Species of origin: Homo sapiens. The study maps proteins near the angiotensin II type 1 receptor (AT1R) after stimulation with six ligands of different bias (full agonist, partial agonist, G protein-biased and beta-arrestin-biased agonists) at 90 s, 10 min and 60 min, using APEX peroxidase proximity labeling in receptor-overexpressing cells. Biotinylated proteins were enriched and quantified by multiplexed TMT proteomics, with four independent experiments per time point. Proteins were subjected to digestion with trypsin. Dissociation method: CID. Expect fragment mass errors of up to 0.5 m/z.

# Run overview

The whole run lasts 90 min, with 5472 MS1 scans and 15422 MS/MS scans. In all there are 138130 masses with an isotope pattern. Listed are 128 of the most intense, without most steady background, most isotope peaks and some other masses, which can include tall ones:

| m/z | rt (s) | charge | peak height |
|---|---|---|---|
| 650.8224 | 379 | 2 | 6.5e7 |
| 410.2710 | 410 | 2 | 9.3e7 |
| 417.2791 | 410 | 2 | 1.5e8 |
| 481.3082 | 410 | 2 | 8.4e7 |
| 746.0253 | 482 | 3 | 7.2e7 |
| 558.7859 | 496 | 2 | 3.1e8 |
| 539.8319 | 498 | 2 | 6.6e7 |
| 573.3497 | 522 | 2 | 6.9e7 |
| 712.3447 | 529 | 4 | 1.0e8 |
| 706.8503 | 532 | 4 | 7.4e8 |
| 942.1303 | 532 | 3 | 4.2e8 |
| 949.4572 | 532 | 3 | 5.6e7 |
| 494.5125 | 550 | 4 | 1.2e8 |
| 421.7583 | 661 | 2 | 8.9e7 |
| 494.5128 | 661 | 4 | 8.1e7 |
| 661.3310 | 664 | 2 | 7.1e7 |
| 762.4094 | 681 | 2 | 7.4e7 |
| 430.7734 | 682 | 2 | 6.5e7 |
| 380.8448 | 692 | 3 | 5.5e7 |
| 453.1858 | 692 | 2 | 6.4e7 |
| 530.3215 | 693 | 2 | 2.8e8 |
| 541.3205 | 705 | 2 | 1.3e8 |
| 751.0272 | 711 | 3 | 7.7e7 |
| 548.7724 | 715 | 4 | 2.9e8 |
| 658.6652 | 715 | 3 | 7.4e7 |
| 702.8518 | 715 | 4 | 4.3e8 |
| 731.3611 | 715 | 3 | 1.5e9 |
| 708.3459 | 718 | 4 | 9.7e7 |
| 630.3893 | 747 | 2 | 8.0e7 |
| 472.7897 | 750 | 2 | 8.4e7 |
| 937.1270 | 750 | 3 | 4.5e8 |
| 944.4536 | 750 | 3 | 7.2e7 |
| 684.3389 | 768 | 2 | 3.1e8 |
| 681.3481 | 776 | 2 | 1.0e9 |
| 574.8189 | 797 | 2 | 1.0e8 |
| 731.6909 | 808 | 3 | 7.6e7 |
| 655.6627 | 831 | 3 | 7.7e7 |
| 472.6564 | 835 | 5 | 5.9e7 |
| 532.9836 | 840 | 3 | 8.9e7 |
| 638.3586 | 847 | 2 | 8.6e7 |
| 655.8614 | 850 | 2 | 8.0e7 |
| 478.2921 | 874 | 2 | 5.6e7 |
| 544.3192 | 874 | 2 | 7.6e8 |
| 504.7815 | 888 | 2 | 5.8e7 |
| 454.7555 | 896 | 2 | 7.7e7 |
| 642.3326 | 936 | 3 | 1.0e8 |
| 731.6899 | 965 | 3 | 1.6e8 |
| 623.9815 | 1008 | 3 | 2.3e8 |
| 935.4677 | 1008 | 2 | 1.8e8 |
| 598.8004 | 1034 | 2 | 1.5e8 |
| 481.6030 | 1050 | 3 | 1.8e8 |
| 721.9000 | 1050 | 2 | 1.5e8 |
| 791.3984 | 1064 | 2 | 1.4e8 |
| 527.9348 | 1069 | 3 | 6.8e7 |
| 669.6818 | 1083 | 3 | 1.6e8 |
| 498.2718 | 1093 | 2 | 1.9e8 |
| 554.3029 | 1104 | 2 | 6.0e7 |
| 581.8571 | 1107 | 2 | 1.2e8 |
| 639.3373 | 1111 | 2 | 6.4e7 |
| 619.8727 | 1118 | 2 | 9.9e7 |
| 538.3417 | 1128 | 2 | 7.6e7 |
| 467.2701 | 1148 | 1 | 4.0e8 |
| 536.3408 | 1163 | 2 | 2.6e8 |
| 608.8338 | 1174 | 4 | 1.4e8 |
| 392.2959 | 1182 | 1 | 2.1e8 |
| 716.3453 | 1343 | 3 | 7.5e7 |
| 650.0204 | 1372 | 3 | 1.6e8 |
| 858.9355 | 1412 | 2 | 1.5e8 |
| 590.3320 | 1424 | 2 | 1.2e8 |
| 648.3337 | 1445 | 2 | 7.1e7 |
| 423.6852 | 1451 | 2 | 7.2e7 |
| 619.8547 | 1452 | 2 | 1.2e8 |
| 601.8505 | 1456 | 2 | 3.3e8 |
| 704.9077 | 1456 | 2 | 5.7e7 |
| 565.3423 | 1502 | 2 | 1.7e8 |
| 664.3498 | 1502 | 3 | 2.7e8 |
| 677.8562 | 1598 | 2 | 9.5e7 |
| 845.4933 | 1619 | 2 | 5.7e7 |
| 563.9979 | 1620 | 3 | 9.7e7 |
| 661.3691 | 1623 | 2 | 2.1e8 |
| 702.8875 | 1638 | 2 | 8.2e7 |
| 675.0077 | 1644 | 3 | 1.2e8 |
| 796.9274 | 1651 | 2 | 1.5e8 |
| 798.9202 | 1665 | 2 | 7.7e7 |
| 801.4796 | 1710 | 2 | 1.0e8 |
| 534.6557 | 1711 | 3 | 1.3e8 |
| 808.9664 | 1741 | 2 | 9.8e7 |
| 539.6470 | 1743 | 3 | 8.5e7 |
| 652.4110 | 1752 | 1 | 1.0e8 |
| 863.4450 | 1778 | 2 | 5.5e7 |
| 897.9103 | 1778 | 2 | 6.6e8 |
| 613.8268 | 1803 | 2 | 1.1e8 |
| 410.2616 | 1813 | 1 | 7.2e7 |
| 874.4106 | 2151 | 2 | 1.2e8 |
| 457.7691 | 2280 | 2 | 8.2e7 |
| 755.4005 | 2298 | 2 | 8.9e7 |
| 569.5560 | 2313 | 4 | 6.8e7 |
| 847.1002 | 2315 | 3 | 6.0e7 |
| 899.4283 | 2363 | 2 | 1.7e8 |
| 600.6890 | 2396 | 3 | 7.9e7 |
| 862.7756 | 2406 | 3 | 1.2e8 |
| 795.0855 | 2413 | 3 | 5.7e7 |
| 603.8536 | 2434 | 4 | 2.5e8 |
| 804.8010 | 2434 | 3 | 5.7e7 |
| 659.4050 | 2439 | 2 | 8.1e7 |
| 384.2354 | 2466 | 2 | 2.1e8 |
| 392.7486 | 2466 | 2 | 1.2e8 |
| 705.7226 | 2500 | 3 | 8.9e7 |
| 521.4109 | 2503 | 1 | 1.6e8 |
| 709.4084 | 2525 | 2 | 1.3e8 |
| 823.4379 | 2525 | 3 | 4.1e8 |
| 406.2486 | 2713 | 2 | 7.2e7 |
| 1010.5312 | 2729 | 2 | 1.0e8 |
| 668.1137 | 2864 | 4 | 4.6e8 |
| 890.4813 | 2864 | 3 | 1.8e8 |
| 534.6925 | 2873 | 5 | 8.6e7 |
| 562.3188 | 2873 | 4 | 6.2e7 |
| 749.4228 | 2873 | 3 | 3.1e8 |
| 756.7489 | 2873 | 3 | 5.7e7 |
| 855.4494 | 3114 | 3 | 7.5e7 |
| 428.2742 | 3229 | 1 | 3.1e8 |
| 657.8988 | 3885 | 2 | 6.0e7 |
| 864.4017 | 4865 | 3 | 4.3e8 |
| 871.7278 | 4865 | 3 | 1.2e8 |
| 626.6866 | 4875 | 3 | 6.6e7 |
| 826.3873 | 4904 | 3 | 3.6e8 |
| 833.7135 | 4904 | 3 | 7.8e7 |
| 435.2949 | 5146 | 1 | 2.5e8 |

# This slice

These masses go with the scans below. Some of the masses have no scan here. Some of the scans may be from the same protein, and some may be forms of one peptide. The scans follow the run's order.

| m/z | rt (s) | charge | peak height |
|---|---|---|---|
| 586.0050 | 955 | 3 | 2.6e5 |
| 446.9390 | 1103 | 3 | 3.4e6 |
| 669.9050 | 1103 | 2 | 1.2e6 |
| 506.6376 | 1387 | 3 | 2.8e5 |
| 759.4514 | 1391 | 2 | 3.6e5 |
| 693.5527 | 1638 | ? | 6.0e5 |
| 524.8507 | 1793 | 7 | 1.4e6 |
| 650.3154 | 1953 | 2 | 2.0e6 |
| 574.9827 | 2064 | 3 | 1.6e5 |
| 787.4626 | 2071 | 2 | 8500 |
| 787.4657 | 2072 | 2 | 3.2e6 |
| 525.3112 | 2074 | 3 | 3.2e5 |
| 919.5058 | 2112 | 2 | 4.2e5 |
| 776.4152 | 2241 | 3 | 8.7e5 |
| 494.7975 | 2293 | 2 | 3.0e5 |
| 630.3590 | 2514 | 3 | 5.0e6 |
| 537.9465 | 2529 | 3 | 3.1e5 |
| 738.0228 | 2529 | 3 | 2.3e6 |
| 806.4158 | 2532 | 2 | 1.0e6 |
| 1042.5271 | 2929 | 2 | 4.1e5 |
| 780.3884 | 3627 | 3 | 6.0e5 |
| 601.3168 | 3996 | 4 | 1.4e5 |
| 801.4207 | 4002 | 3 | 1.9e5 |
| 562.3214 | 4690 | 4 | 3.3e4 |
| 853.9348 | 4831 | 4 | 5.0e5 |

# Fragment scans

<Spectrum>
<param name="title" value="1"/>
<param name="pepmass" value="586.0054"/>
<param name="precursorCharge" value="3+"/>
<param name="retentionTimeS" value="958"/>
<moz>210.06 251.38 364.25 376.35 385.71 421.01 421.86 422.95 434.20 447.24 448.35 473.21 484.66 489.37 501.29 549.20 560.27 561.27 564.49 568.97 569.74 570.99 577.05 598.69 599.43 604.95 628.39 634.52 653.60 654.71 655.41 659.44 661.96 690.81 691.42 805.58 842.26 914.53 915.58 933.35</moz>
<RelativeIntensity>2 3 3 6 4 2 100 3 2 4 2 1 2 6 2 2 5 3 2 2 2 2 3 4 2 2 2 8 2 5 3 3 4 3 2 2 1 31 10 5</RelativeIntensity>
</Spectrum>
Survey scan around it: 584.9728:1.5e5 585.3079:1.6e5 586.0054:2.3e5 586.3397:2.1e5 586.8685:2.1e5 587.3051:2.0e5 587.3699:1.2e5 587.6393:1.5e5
Labelled peaks:
- 251.38: b2(2+)
- 364.25: b4(2+)
- 376.35: y1
- 421.86: b5(2+)
- 489.37: y2
- 501.29: b2
- 549.20: b8(2+)
- 560.27: y3
- 634.52: b10(2+)
- 659.44: y4
- 690.81: b11(2+)
- 914.53: y7
- 915.58: y7 13C
ID: [TMT6plex]-RDPEDPSAVALK[TMT6plex] - 0.99

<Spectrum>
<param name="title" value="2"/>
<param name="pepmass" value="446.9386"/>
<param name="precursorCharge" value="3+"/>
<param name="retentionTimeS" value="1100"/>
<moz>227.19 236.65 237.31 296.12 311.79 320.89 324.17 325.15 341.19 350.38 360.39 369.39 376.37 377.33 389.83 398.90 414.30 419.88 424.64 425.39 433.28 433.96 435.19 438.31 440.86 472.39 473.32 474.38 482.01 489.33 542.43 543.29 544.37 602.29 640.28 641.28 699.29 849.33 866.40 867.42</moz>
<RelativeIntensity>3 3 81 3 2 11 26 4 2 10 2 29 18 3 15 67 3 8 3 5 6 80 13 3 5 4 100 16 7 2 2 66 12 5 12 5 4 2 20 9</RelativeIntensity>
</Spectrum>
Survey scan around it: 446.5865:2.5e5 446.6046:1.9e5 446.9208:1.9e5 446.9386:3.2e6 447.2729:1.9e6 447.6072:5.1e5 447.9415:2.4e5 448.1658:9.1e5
Labelled peaks:
- 237.31: y2(2+)
- 311.79: b4-H2O(2+)
- 320.89: b4(2+)
- 341.19: y4-H2O(2+)
- 350.38: y4(2+)
- 369.39: b5(2+)
- 376.37: y1
- 377.33: y1 13C
- 389.83: y5-H2O(2+)
- 398.90: y5(2+)
- 414.30: b2
- 424.64: b6-H2O(2+)
- 433.96: b6(2+)
- 473.32: y2
- 474.38: y2 13C
- 543.29: b3
- 544.37: b3 13C
- 602.29: y3
- 640.28: b4
- 641.28: b4 13C
- 699.29: y4
- 866.40: b6
- 867.42: b6 13C
ID: [TMT6plex]-ALEPPEPK[TMT6plex] - 0.99

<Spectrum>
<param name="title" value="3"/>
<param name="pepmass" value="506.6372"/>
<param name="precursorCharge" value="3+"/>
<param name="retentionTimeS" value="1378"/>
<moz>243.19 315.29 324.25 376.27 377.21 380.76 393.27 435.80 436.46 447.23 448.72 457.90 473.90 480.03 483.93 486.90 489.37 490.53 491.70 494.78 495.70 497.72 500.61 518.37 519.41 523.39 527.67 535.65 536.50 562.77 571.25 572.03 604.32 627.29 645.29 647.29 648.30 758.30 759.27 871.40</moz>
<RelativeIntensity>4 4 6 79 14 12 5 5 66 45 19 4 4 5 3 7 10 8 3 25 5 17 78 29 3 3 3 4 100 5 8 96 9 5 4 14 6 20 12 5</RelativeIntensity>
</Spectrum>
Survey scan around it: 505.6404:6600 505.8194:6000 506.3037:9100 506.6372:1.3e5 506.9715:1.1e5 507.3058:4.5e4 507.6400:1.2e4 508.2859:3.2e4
Labelled peaks:
- 324.25: y4(2+)
- 376.27: y1
- 377.21: y1 13C
- 380.76: y5(2+)
- 436.46: b7(2+)
- 447.23: y2
- 489.37: a3
- 518.37: y3
- 519.41: y3 13C
- 536.50: b9(2+)
- 562.77: b10-H2O(2+)
- 572.03: b10(2+)
- 627.29: b5-H2O
- 645.29: b5
- 647.29: y4
- 648.30: y4 13C
- 758.30: b6
- 759.27: b6 13C
- 871.40: b7
ID: [TMT6plex]-AESGALIEAAK[TMT6plex] - 0.99

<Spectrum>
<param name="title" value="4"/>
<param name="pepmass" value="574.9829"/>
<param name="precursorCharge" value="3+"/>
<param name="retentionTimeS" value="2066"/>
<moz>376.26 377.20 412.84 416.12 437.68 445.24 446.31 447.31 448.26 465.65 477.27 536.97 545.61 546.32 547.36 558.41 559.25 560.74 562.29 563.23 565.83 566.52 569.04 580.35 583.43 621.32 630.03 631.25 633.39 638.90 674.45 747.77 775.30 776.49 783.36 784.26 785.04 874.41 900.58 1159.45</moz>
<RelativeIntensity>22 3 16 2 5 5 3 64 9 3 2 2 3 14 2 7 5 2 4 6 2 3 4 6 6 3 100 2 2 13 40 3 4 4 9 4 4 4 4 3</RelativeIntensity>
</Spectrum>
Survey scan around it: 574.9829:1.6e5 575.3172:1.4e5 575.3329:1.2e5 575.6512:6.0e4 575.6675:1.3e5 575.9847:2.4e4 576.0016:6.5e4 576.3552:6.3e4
Labelled peaks:
- 376.26: y1
- 377.20: y1 13C
- 437.68: b6(2+)
- 447.31: y2
- 448.26: y2 13C
- 546.32: y3
- 547.36: y3 13C
- 580.35: b9-H2O(2+)
- 630.03: b10-H2O(2+)
- 633.39: y4
- 638.90: b10(2+)
- 674.45: b11(2+)
- 775.30: b5
- 874.41: b6
ID: [TMT6plex]-DMEGLVDTSVAK[TMT6plex] - 0.99

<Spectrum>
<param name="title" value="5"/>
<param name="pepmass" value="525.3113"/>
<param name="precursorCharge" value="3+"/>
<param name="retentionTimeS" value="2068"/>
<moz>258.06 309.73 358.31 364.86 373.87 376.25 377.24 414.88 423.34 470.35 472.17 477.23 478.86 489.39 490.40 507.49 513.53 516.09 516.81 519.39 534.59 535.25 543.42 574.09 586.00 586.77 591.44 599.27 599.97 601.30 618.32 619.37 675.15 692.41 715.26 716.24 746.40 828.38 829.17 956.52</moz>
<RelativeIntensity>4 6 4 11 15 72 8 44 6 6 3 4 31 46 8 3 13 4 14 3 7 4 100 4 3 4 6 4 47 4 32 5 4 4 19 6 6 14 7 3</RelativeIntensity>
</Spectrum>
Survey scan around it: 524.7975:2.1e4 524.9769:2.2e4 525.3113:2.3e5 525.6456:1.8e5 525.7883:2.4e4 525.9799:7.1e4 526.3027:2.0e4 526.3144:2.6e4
Labelled peaks:
- 309.73: y3(2+)
- 364.86: y4-H2O(2+)
- 373.87: y4(2+)
- 376.25: y1
- 377.24: y1 13C
- 414.88: b5(2+)
- 478.86: b6(2+)
- 489.39: y2
- 490.40: y2 13C
- 543.42: b7(2+)
- 599.97: b8(2+)
- 618.32: y3
- 619.37: y3 13C
- 715.26: b4
- 716.24: b4 13C
- 746.40: y4
- 828.38: b5
ID: [TMT6plex]-ELENLQELK[TMT6plex] - 0.90 or [TMT6plex]-QMLPEEQLK[TMT6plex] - 0.05

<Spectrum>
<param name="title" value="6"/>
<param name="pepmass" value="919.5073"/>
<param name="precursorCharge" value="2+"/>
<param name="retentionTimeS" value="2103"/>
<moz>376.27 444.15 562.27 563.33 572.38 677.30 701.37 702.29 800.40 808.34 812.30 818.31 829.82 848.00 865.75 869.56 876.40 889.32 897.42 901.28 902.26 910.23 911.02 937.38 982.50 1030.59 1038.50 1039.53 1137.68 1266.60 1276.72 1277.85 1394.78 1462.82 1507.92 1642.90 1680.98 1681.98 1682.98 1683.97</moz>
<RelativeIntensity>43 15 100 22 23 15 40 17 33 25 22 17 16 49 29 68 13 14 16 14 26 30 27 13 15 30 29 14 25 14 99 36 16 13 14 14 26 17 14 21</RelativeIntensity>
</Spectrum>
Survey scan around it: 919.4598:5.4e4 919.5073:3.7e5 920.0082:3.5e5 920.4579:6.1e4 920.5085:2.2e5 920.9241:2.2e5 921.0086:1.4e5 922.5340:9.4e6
Labelled peaks:
- 376.27: y1
- 444.15: b2
- 562.27: y3
- 563.33: y3 13C
- 572.38: b3
- 677.30: y4
- 701.37: b4
- 702.29: b4 13C
- 800.40: b5
- 808.34: y5
- 937.38: y6
- 1030.59: b7
- 1038.50: y7
- 1039.53: y7 13C
- 1137.68: y8
- 1266.60: y9
- 1276.72: b9
- 1277.85: b9 13C
- 1394.78: y10
- 1462.82: b11
- 1507.92: y11
ID: [TMT6plex]-TLQEVTEMDSVK[TMT6plex] - 0.99

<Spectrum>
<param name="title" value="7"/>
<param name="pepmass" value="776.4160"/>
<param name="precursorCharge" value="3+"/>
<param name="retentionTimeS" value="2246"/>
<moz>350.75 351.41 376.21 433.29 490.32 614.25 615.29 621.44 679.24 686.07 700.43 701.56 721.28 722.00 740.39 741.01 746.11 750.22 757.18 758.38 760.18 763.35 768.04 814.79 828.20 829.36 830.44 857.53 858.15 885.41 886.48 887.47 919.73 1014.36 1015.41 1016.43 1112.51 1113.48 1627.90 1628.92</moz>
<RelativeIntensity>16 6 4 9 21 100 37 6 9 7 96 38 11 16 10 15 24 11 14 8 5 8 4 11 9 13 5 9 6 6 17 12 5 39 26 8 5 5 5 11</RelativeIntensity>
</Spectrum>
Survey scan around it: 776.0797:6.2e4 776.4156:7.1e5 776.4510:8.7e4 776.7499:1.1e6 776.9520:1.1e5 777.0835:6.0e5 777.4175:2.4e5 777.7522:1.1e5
Labelled peaks:
- 350.75: y5(2+)
- 376.21: y1
- 433.29: y2
- 490.32: y3
- 614.25: b4
- 615.29: b4 13C
- 621.44: b9(2+)
- 686.07: b10(2+)
- 700.43: y5
- 701.56: y5 13C
- 721.28: b11(2+)
- 741.01: b12-H2O(2+)
- 750.22: b12(2+)
- 814.79: b13(2+)
- 829.36: y6
- 830.44: y6 13C
- 857.53: y14(2+)
- 886.48: y7
- 887.47: y7 13C
- 919.73: b15(2+)
- 1112.51: b8
- 1627.90: b13
ID: [TMT6plex]-SPTVPC[Carbamidomethyl]LQEEAGEPLGGK[TMT6plex] - 0.90

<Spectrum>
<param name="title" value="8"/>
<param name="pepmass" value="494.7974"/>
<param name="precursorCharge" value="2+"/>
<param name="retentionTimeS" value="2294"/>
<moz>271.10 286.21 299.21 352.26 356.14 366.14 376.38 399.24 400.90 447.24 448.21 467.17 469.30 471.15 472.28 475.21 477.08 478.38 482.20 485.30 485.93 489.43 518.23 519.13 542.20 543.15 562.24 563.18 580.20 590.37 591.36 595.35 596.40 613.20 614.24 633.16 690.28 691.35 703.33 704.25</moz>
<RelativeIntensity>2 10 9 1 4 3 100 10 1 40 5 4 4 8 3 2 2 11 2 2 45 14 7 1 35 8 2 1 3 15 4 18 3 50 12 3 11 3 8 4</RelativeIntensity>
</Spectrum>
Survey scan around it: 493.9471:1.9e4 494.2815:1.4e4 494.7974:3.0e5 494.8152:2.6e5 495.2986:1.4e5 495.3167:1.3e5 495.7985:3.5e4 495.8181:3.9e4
Labelled peaks:
- 376.38: y1
- 399.24: b4
- 485.93: prec-H2O(2+)
- 590.37: y3
- 591.36: y3 13C
- 595.35: b6-H2O
- 596.40: b6-H2O 13C
- 613.20: b6
- 614.24: b6 13C
ID: [Acetyl]-DLGAITK[TMT6plex] - 0.50 or [Acetyl]-DLGATIK[TMT6plex] - 0.30 or [Acetyl]-DLGALTK[TMT6plex] - 0.05 or other - 0.15

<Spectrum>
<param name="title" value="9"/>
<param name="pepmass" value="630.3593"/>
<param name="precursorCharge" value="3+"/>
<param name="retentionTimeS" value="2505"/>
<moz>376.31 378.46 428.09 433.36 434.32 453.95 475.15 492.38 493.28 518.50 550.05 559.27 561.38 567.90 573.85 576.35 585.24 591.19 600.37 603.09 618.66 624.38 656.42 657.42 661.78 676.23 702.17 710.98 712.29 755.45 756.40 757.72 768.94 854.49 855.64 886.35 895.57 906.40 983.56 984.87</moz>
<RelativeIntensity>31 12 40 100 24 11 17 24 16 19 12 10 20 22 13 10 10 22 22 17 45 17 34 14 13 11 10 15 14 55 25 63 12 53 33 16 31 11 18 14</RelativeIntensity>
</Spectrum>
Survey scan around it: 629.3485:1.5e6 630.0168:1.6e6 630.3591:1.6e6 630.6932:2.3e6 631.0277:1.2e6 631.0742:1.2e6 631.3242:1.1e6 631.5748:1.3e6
Labelled peaks:
- 376.31: y1
- 428.09: b6(2+)
- 433.36: y2
- 434.32: y2 13C
- 453.95: y6(2+)
- 492.38: b7(2+)
- 518.50: y7(2+)
- 550.05: b8(2+)
- 561.38: y3
- 567.90: y8(2+)
- 624.38: prec-H2O(3+)
- 656.42: b4
- 657.42: b4 13C
- 676.23: y4
- 755.45: b5
- 756.40: b5 13C
- 757.72: b12(2+)
- 854.49: b6
- 855.64: b6 13C
- 906.40: y6
- 983.56: b7
ID: [TMT6plex]-LTLVVVEDDDQGK[TMT6plex] - 0.99

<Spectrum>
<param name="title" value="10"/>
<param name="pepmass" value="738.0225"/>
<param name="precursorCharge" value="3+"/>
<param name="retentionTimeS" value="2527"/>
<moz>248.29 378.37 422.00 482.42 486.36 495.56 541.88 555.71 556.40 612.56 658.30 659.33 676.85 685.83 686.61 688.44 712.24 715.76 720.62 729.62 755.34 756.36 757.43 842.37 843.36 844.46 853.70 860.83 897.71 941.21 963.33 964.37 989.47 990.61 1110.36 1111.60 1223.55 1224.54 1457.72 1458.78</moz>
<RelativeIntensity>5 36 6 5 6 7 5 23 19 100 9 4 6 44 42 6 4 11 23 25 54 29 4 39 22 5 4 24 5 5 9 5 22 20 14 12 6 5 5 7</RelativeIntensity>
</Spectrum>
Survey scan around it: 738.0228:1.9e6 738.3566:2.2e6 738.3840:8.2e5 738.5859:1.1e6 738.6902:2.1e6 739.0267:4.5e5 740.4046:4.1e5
Labelled peaks:
- 378.37: y7(2+)
- 422.00: y8(2+)
- 486.36: y9-H2O(2+)
- 555.71: b7(2+)
- 612.56: b8(2+)
- 658.30: y6
- 659.33: y6 13C
- 676.85: b9-H2O(2+)
- 685.83: b9(2+)
- 688.44: b4
- 729.62: b10(2+)
- 755.34: y7
- 756.36: y7 13C
- 842.37: y8
- 843.36: y8 13C
- 963.33: b6
- 964.37: b6 13C
- 989.47: y9
- 1110.36: b7
- 1223.55: b8
- 1224.54: b8 13C
- 1457.72: b10
ID: [TMT6plex]-NTENC[Carbamidomethyl]DFLFSPPEVTGR - 0.90

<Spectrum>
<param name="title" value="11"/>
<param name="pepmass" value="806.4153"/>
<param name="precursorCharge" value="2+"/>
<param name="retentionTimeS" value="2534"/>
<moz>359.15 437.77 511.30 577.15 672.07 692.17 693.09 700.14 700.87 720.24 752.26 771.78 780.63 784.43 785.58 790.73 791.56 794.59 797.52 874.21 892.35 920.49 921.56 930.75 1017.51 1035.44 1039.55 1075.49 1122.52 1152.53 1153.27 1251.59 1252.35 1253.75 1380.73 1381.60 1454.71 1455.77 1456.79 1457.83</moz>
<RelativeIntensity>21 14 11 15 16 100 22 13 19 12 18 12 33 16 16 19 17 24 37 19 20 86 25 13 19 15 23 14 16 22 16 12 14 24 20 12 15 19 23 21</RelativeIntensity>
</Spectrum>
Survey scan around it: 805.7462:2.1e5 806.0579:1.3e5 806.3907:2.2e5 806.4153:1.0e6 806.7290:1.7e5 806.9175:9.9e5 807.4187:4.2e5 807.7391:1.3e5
Labelled peaks:
- 359.15: b1
- 577.15: b3
- 692.17: b4
- 693.09: b4 13C
- 720.24: y6
- 797.52: prec-H2O(2+)
- 892.35: b6
- 920.49: y8
- 921.56: y8 13C
- 1017.51: y9-H2O
- 1035.44: y9
- 1039.55: b7
- 1122.52: y10
- 1152.53: b8
- 1251.59: b9
- 1253.75: y11
- 1380.73: b10
- 1381.60: b10 13C
ID: [TMT6plex]-EMSDVTFLVEGR - 0.99

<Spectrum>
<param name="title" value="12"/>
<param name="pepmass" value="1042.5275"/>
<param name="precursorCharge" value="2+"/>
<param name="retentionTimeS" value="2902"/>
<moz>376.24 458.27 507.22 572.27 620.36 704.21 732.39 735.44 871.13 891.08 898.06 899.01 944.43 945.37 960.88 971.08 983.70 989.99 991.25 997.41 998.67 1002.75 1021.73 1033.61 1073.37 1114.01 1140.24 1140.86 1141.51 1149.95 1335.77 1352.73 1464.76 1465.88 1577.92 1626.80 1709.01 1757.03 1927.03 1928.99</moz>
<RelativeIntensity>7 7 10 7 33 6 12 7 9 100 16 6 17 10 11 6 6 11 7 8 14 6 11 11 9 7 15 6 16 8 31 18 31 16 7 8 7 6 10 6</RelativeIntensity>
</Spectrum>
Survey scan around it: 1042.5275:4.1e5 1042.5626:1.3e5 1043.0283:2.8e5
Labelled peaks:
- 376.24: y1
- 458.27: b2
- 507.22: y2
- 572.27: b3
- 620.36: y3
- 704.21: a4
- 732.39: b4
- 735.44: y4
- 944.43: b6
- 945.37: b6 13C
- 1033.61: prec-H2O(2+)
- 1073.37: b7
- 1352.73: y9
- 1464.76: b10
- 1465.88: b10 13C
- 1577.92: b11
- 1626.80: y11
ID: [TMT6plex]-VENC[Carbamidomethyl]PDELYDIMK[TMT6plex] - 0.99

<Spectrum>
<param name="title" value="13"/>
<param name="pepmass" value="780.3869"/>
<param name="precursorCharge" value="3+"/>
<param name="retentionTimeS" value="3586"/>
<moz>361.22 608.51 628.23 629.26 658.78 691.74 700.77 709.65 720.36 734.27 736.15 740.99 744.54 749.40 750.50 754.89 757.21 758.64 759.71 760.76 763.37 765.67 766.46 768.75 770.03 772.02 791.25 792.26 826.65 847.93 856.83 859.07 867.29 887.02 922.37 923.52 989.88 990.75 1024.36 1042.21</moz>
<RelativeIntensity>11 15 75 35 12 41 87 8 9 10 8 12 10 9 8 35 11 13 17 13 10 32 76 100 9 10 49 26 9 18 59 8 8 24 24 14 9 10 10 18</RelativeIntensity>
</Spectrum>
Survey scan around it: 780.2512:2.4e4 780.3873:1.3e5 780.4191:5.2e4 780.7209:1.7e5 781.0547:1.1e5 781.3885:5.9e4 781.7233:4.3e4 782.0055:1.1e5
Labelled peaks: no assignments
ID: unassigned

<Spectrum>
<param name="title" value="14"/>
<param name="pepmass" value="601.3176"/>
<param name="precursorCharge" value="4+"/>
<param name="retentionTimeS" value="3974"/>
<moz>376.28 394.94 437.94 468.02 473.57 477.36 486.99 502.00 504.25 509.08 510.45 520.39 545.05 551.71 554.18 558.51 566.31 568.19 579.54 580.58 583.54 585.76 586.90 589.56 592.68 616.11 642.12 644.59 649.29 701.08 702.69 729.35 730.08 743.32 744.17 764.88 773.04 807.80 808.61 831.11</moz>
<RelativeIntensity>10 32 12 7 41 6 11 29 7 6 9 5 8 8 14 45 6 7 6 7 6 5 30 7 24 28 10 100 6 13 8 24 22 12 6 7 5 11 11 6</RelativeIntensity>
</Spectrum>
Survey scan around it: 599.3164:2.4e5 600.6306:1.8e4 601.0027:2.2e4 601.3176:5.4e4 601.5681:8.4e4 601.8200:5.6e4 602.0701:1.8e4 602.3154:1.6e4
Labelled peaks:
- 376.28: y1
- 394.94: y4(2+)
- 486.99: y6(2+) or y11(3+)
- 504.25: y2
- 510.45: y12(3+)
- 554.18: y13(3+)
- 558.51: b9(2+)
- 586.90: b10(2+)
- 616.11: y8(2+)
- 644.59: y9(2+)
- 701.08: y10(2+)
- 729.35: y11(2+)
- 743.32: b5
- 744.17: b5 13C
- 764.88: y12(2+)
- 807.80: b14(2+)
ID: [TMT6plex]-DSDPVMAGIGEEIAHFQK[TMT6plex] - 0.99

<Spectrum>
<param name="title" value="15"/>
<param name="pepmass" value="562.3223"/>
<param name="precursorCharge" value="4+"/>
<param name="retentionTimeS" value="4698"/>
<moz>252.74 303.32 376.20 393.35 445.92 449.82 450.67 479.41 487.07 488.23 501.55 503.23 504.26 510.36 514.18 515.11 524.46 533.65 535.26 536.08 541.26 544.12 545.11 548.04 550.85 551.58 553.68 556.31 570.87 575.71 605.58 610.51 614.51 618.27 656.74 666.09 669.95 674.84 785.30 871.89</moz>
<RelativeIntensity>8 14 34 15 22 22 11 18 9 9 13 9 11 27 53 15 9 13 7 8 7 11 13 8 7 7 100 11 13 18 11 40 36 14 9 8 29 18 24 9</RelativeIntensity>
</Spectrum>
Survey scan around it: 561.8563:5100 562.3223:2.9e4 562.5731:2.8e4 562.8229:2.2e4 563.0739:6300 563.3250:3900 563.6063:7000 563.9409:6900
Labelled peaks:
- 252.74: y2(2+)
- 303.32: y3(2+)
- 376.20: y1
- 445.92: y6(2+)
- 504.26: y2
- 510.36: y7(2+)
- 514.18: b7(2+)
- 553.68: y8(2+)
- 570.87: b8(2+)
- 610.51: y9(2+)
- 614.51: b9(2+)
- 669.95: b10-H2O(2+)
- 674.84: y10(2+)
- 785.30: b5
- 871.89: b14(2+)
ID: [TMT6plex]-LAELELELSEGDITQK[TMT6plex] - 0.99

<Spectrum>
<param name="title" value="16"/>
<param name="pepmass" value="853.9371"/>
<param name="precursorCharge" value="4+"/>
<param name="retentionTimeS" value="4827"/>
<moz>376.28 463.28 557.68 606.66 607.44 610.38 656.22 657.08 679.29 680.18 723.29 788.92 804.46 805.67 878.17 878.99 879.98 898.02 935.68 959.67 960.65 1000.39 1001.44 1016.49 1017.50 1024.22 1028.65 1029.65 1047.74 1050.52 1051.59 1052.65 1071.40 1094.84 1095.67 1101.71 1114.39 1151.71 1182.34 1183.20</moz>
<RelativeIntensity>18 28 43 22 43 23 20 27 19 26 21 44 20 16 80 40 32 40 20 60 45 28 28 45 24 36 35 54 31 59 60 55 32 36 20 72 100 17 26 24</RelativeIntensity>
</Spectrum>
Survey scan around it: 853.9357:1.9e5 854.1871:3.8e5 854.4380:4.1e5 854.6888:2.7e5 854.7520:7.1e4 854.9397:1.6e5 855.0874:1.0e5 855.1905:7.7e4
Labelled peaks:
- 376.28: y1
- 610.38: y3
- 679.29: y10(2+)
- 723.29: y4
- 878.17: y13(2+)
- 959.67: y14(2+)
- 1000.39: b7
- 1016.49: y15(2+)
- 1028.65: b16(2+)
- 1050.52: y7
- 1051.59: y16(2+)
- 1182.34: b19(2+)
ID: [TMT6plex]-DPEEQGDIVVALYPYDGIHPDDLSFK[TMT6plex] + a sodium ion in place of a proton (+21.982 Da) (site open) - 0.40 or other - 0.60

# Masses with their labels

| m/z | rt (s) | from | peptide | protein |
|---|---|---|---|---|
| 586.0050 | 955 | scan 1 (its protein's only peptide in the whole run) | [TMT6plex]-RDPEDPSAVALK[TMT6plex] | PI4KB (rests on one peptide) |
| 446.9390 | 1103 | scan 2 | [TMT6plex]-ALEPPEPK[TMT6plex] | CDC42 |
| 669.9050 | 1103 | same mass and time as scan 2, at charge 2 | [TMT6plex]-ALEPPEPK[TMT6plex] | CDC42 |
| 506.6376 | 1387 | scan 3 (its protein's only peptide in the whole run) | [TMT6plex]-AESGALIEAAK[TMT6plex] | CNOT10 (rests on one peptide) |
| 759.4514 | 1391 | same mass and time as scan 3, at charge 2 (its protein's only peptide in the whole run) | [TMT6plex]-AESGALIEAAK[TMT6plex] | CNOT10 (rests on one peptide) |
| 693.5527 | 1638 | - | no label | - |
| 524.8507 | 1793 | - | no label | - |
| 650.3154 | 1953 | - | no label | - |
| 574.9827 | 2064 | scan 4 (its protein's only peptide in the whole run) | [TMT6plex]-DMEGLVDTSVAK[TMT6plex] | TSC2 (rests on one peptide) |
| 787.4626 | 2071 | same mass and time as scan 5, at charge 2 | [TMT6plex]-ELENLQELK[TMT6plex] | PTPN13 |
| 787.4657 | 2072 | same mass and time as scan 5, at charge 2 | [TMT6plex]-ELENLQELK[TMT6plex] | PTPN13 |
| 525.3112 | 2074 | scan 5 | [TMT6plex]-ELENLQELK[TMT6plex] | PTPN13 |
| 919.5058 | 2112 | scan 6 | [TMT6plex]-TLQEVTEMDSVK[TMT6plex] | EPPK1 |
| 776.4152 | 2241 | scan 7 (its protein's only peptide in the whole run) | [TMT6plex]-SPTVPC[Carbamidomethyl]LQEEAGEPLGGK[TMT6plex] | PLEKHG3 (rests on one peptide) |
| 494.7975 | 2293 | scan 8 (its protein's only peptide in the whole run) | [Acetyl]-DLGAITK[TMT6plex] (only a guess) | PGM3 (or a close relative), if the peptide is right (rests on one peptide) |
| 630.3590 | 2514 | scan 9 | [TMT6plex]-LTLVVVEDDDQGK[TMT6plex] | EPB41L5 |
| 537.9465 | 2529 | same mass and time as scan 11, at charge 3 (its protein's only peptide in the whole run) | [TMT6plex]-EMSDVTFLVEGR | ABTB3 (rests on one peptide) |
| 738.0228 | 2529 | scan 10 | [TMT6plex]-NTENC[Carbamidomethyl]DFLFSPPEVTGR | TACC3 |
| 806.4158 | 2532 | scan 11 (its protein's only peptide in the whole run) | [TMT6plex]-EMSDVTFLVEGR | ABTB3 (rests on one peptide) |
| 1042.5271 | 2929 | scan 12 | [TMT6plex]-VENC[Carbamidomethyl]PDELYDIMK[TMT6plex] | LYN |
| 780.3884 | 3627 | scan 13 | no label | - |
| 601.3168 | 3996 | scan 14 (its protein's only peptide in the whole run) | [TMT6plex]-DSDPVMAGIGEEIAHFQK[TMT6plex] | NUP214 (rests on one peptide) |
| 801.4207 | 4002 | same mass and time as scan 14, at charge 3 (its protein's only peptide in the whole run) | [TMT6plex]-DSDPVMAGIGEEIAHFQK[TMT6plex] | NUP214 (rests on one peptide) |
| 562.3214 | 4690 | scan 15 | [TMT6plex]-LAELELELSEGDITQK[TMT6plex] | DIP2B (or a close relative) |
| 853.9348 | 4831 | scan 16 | [TMT6plex]-DPEEQGDIVVALYPYDGIHPDDLSFK[TMT6plex], carrying a sodium ion in place of a proton (+21.982 Da) at an undetermined site (only a guess) | LYN, if the peptide is right |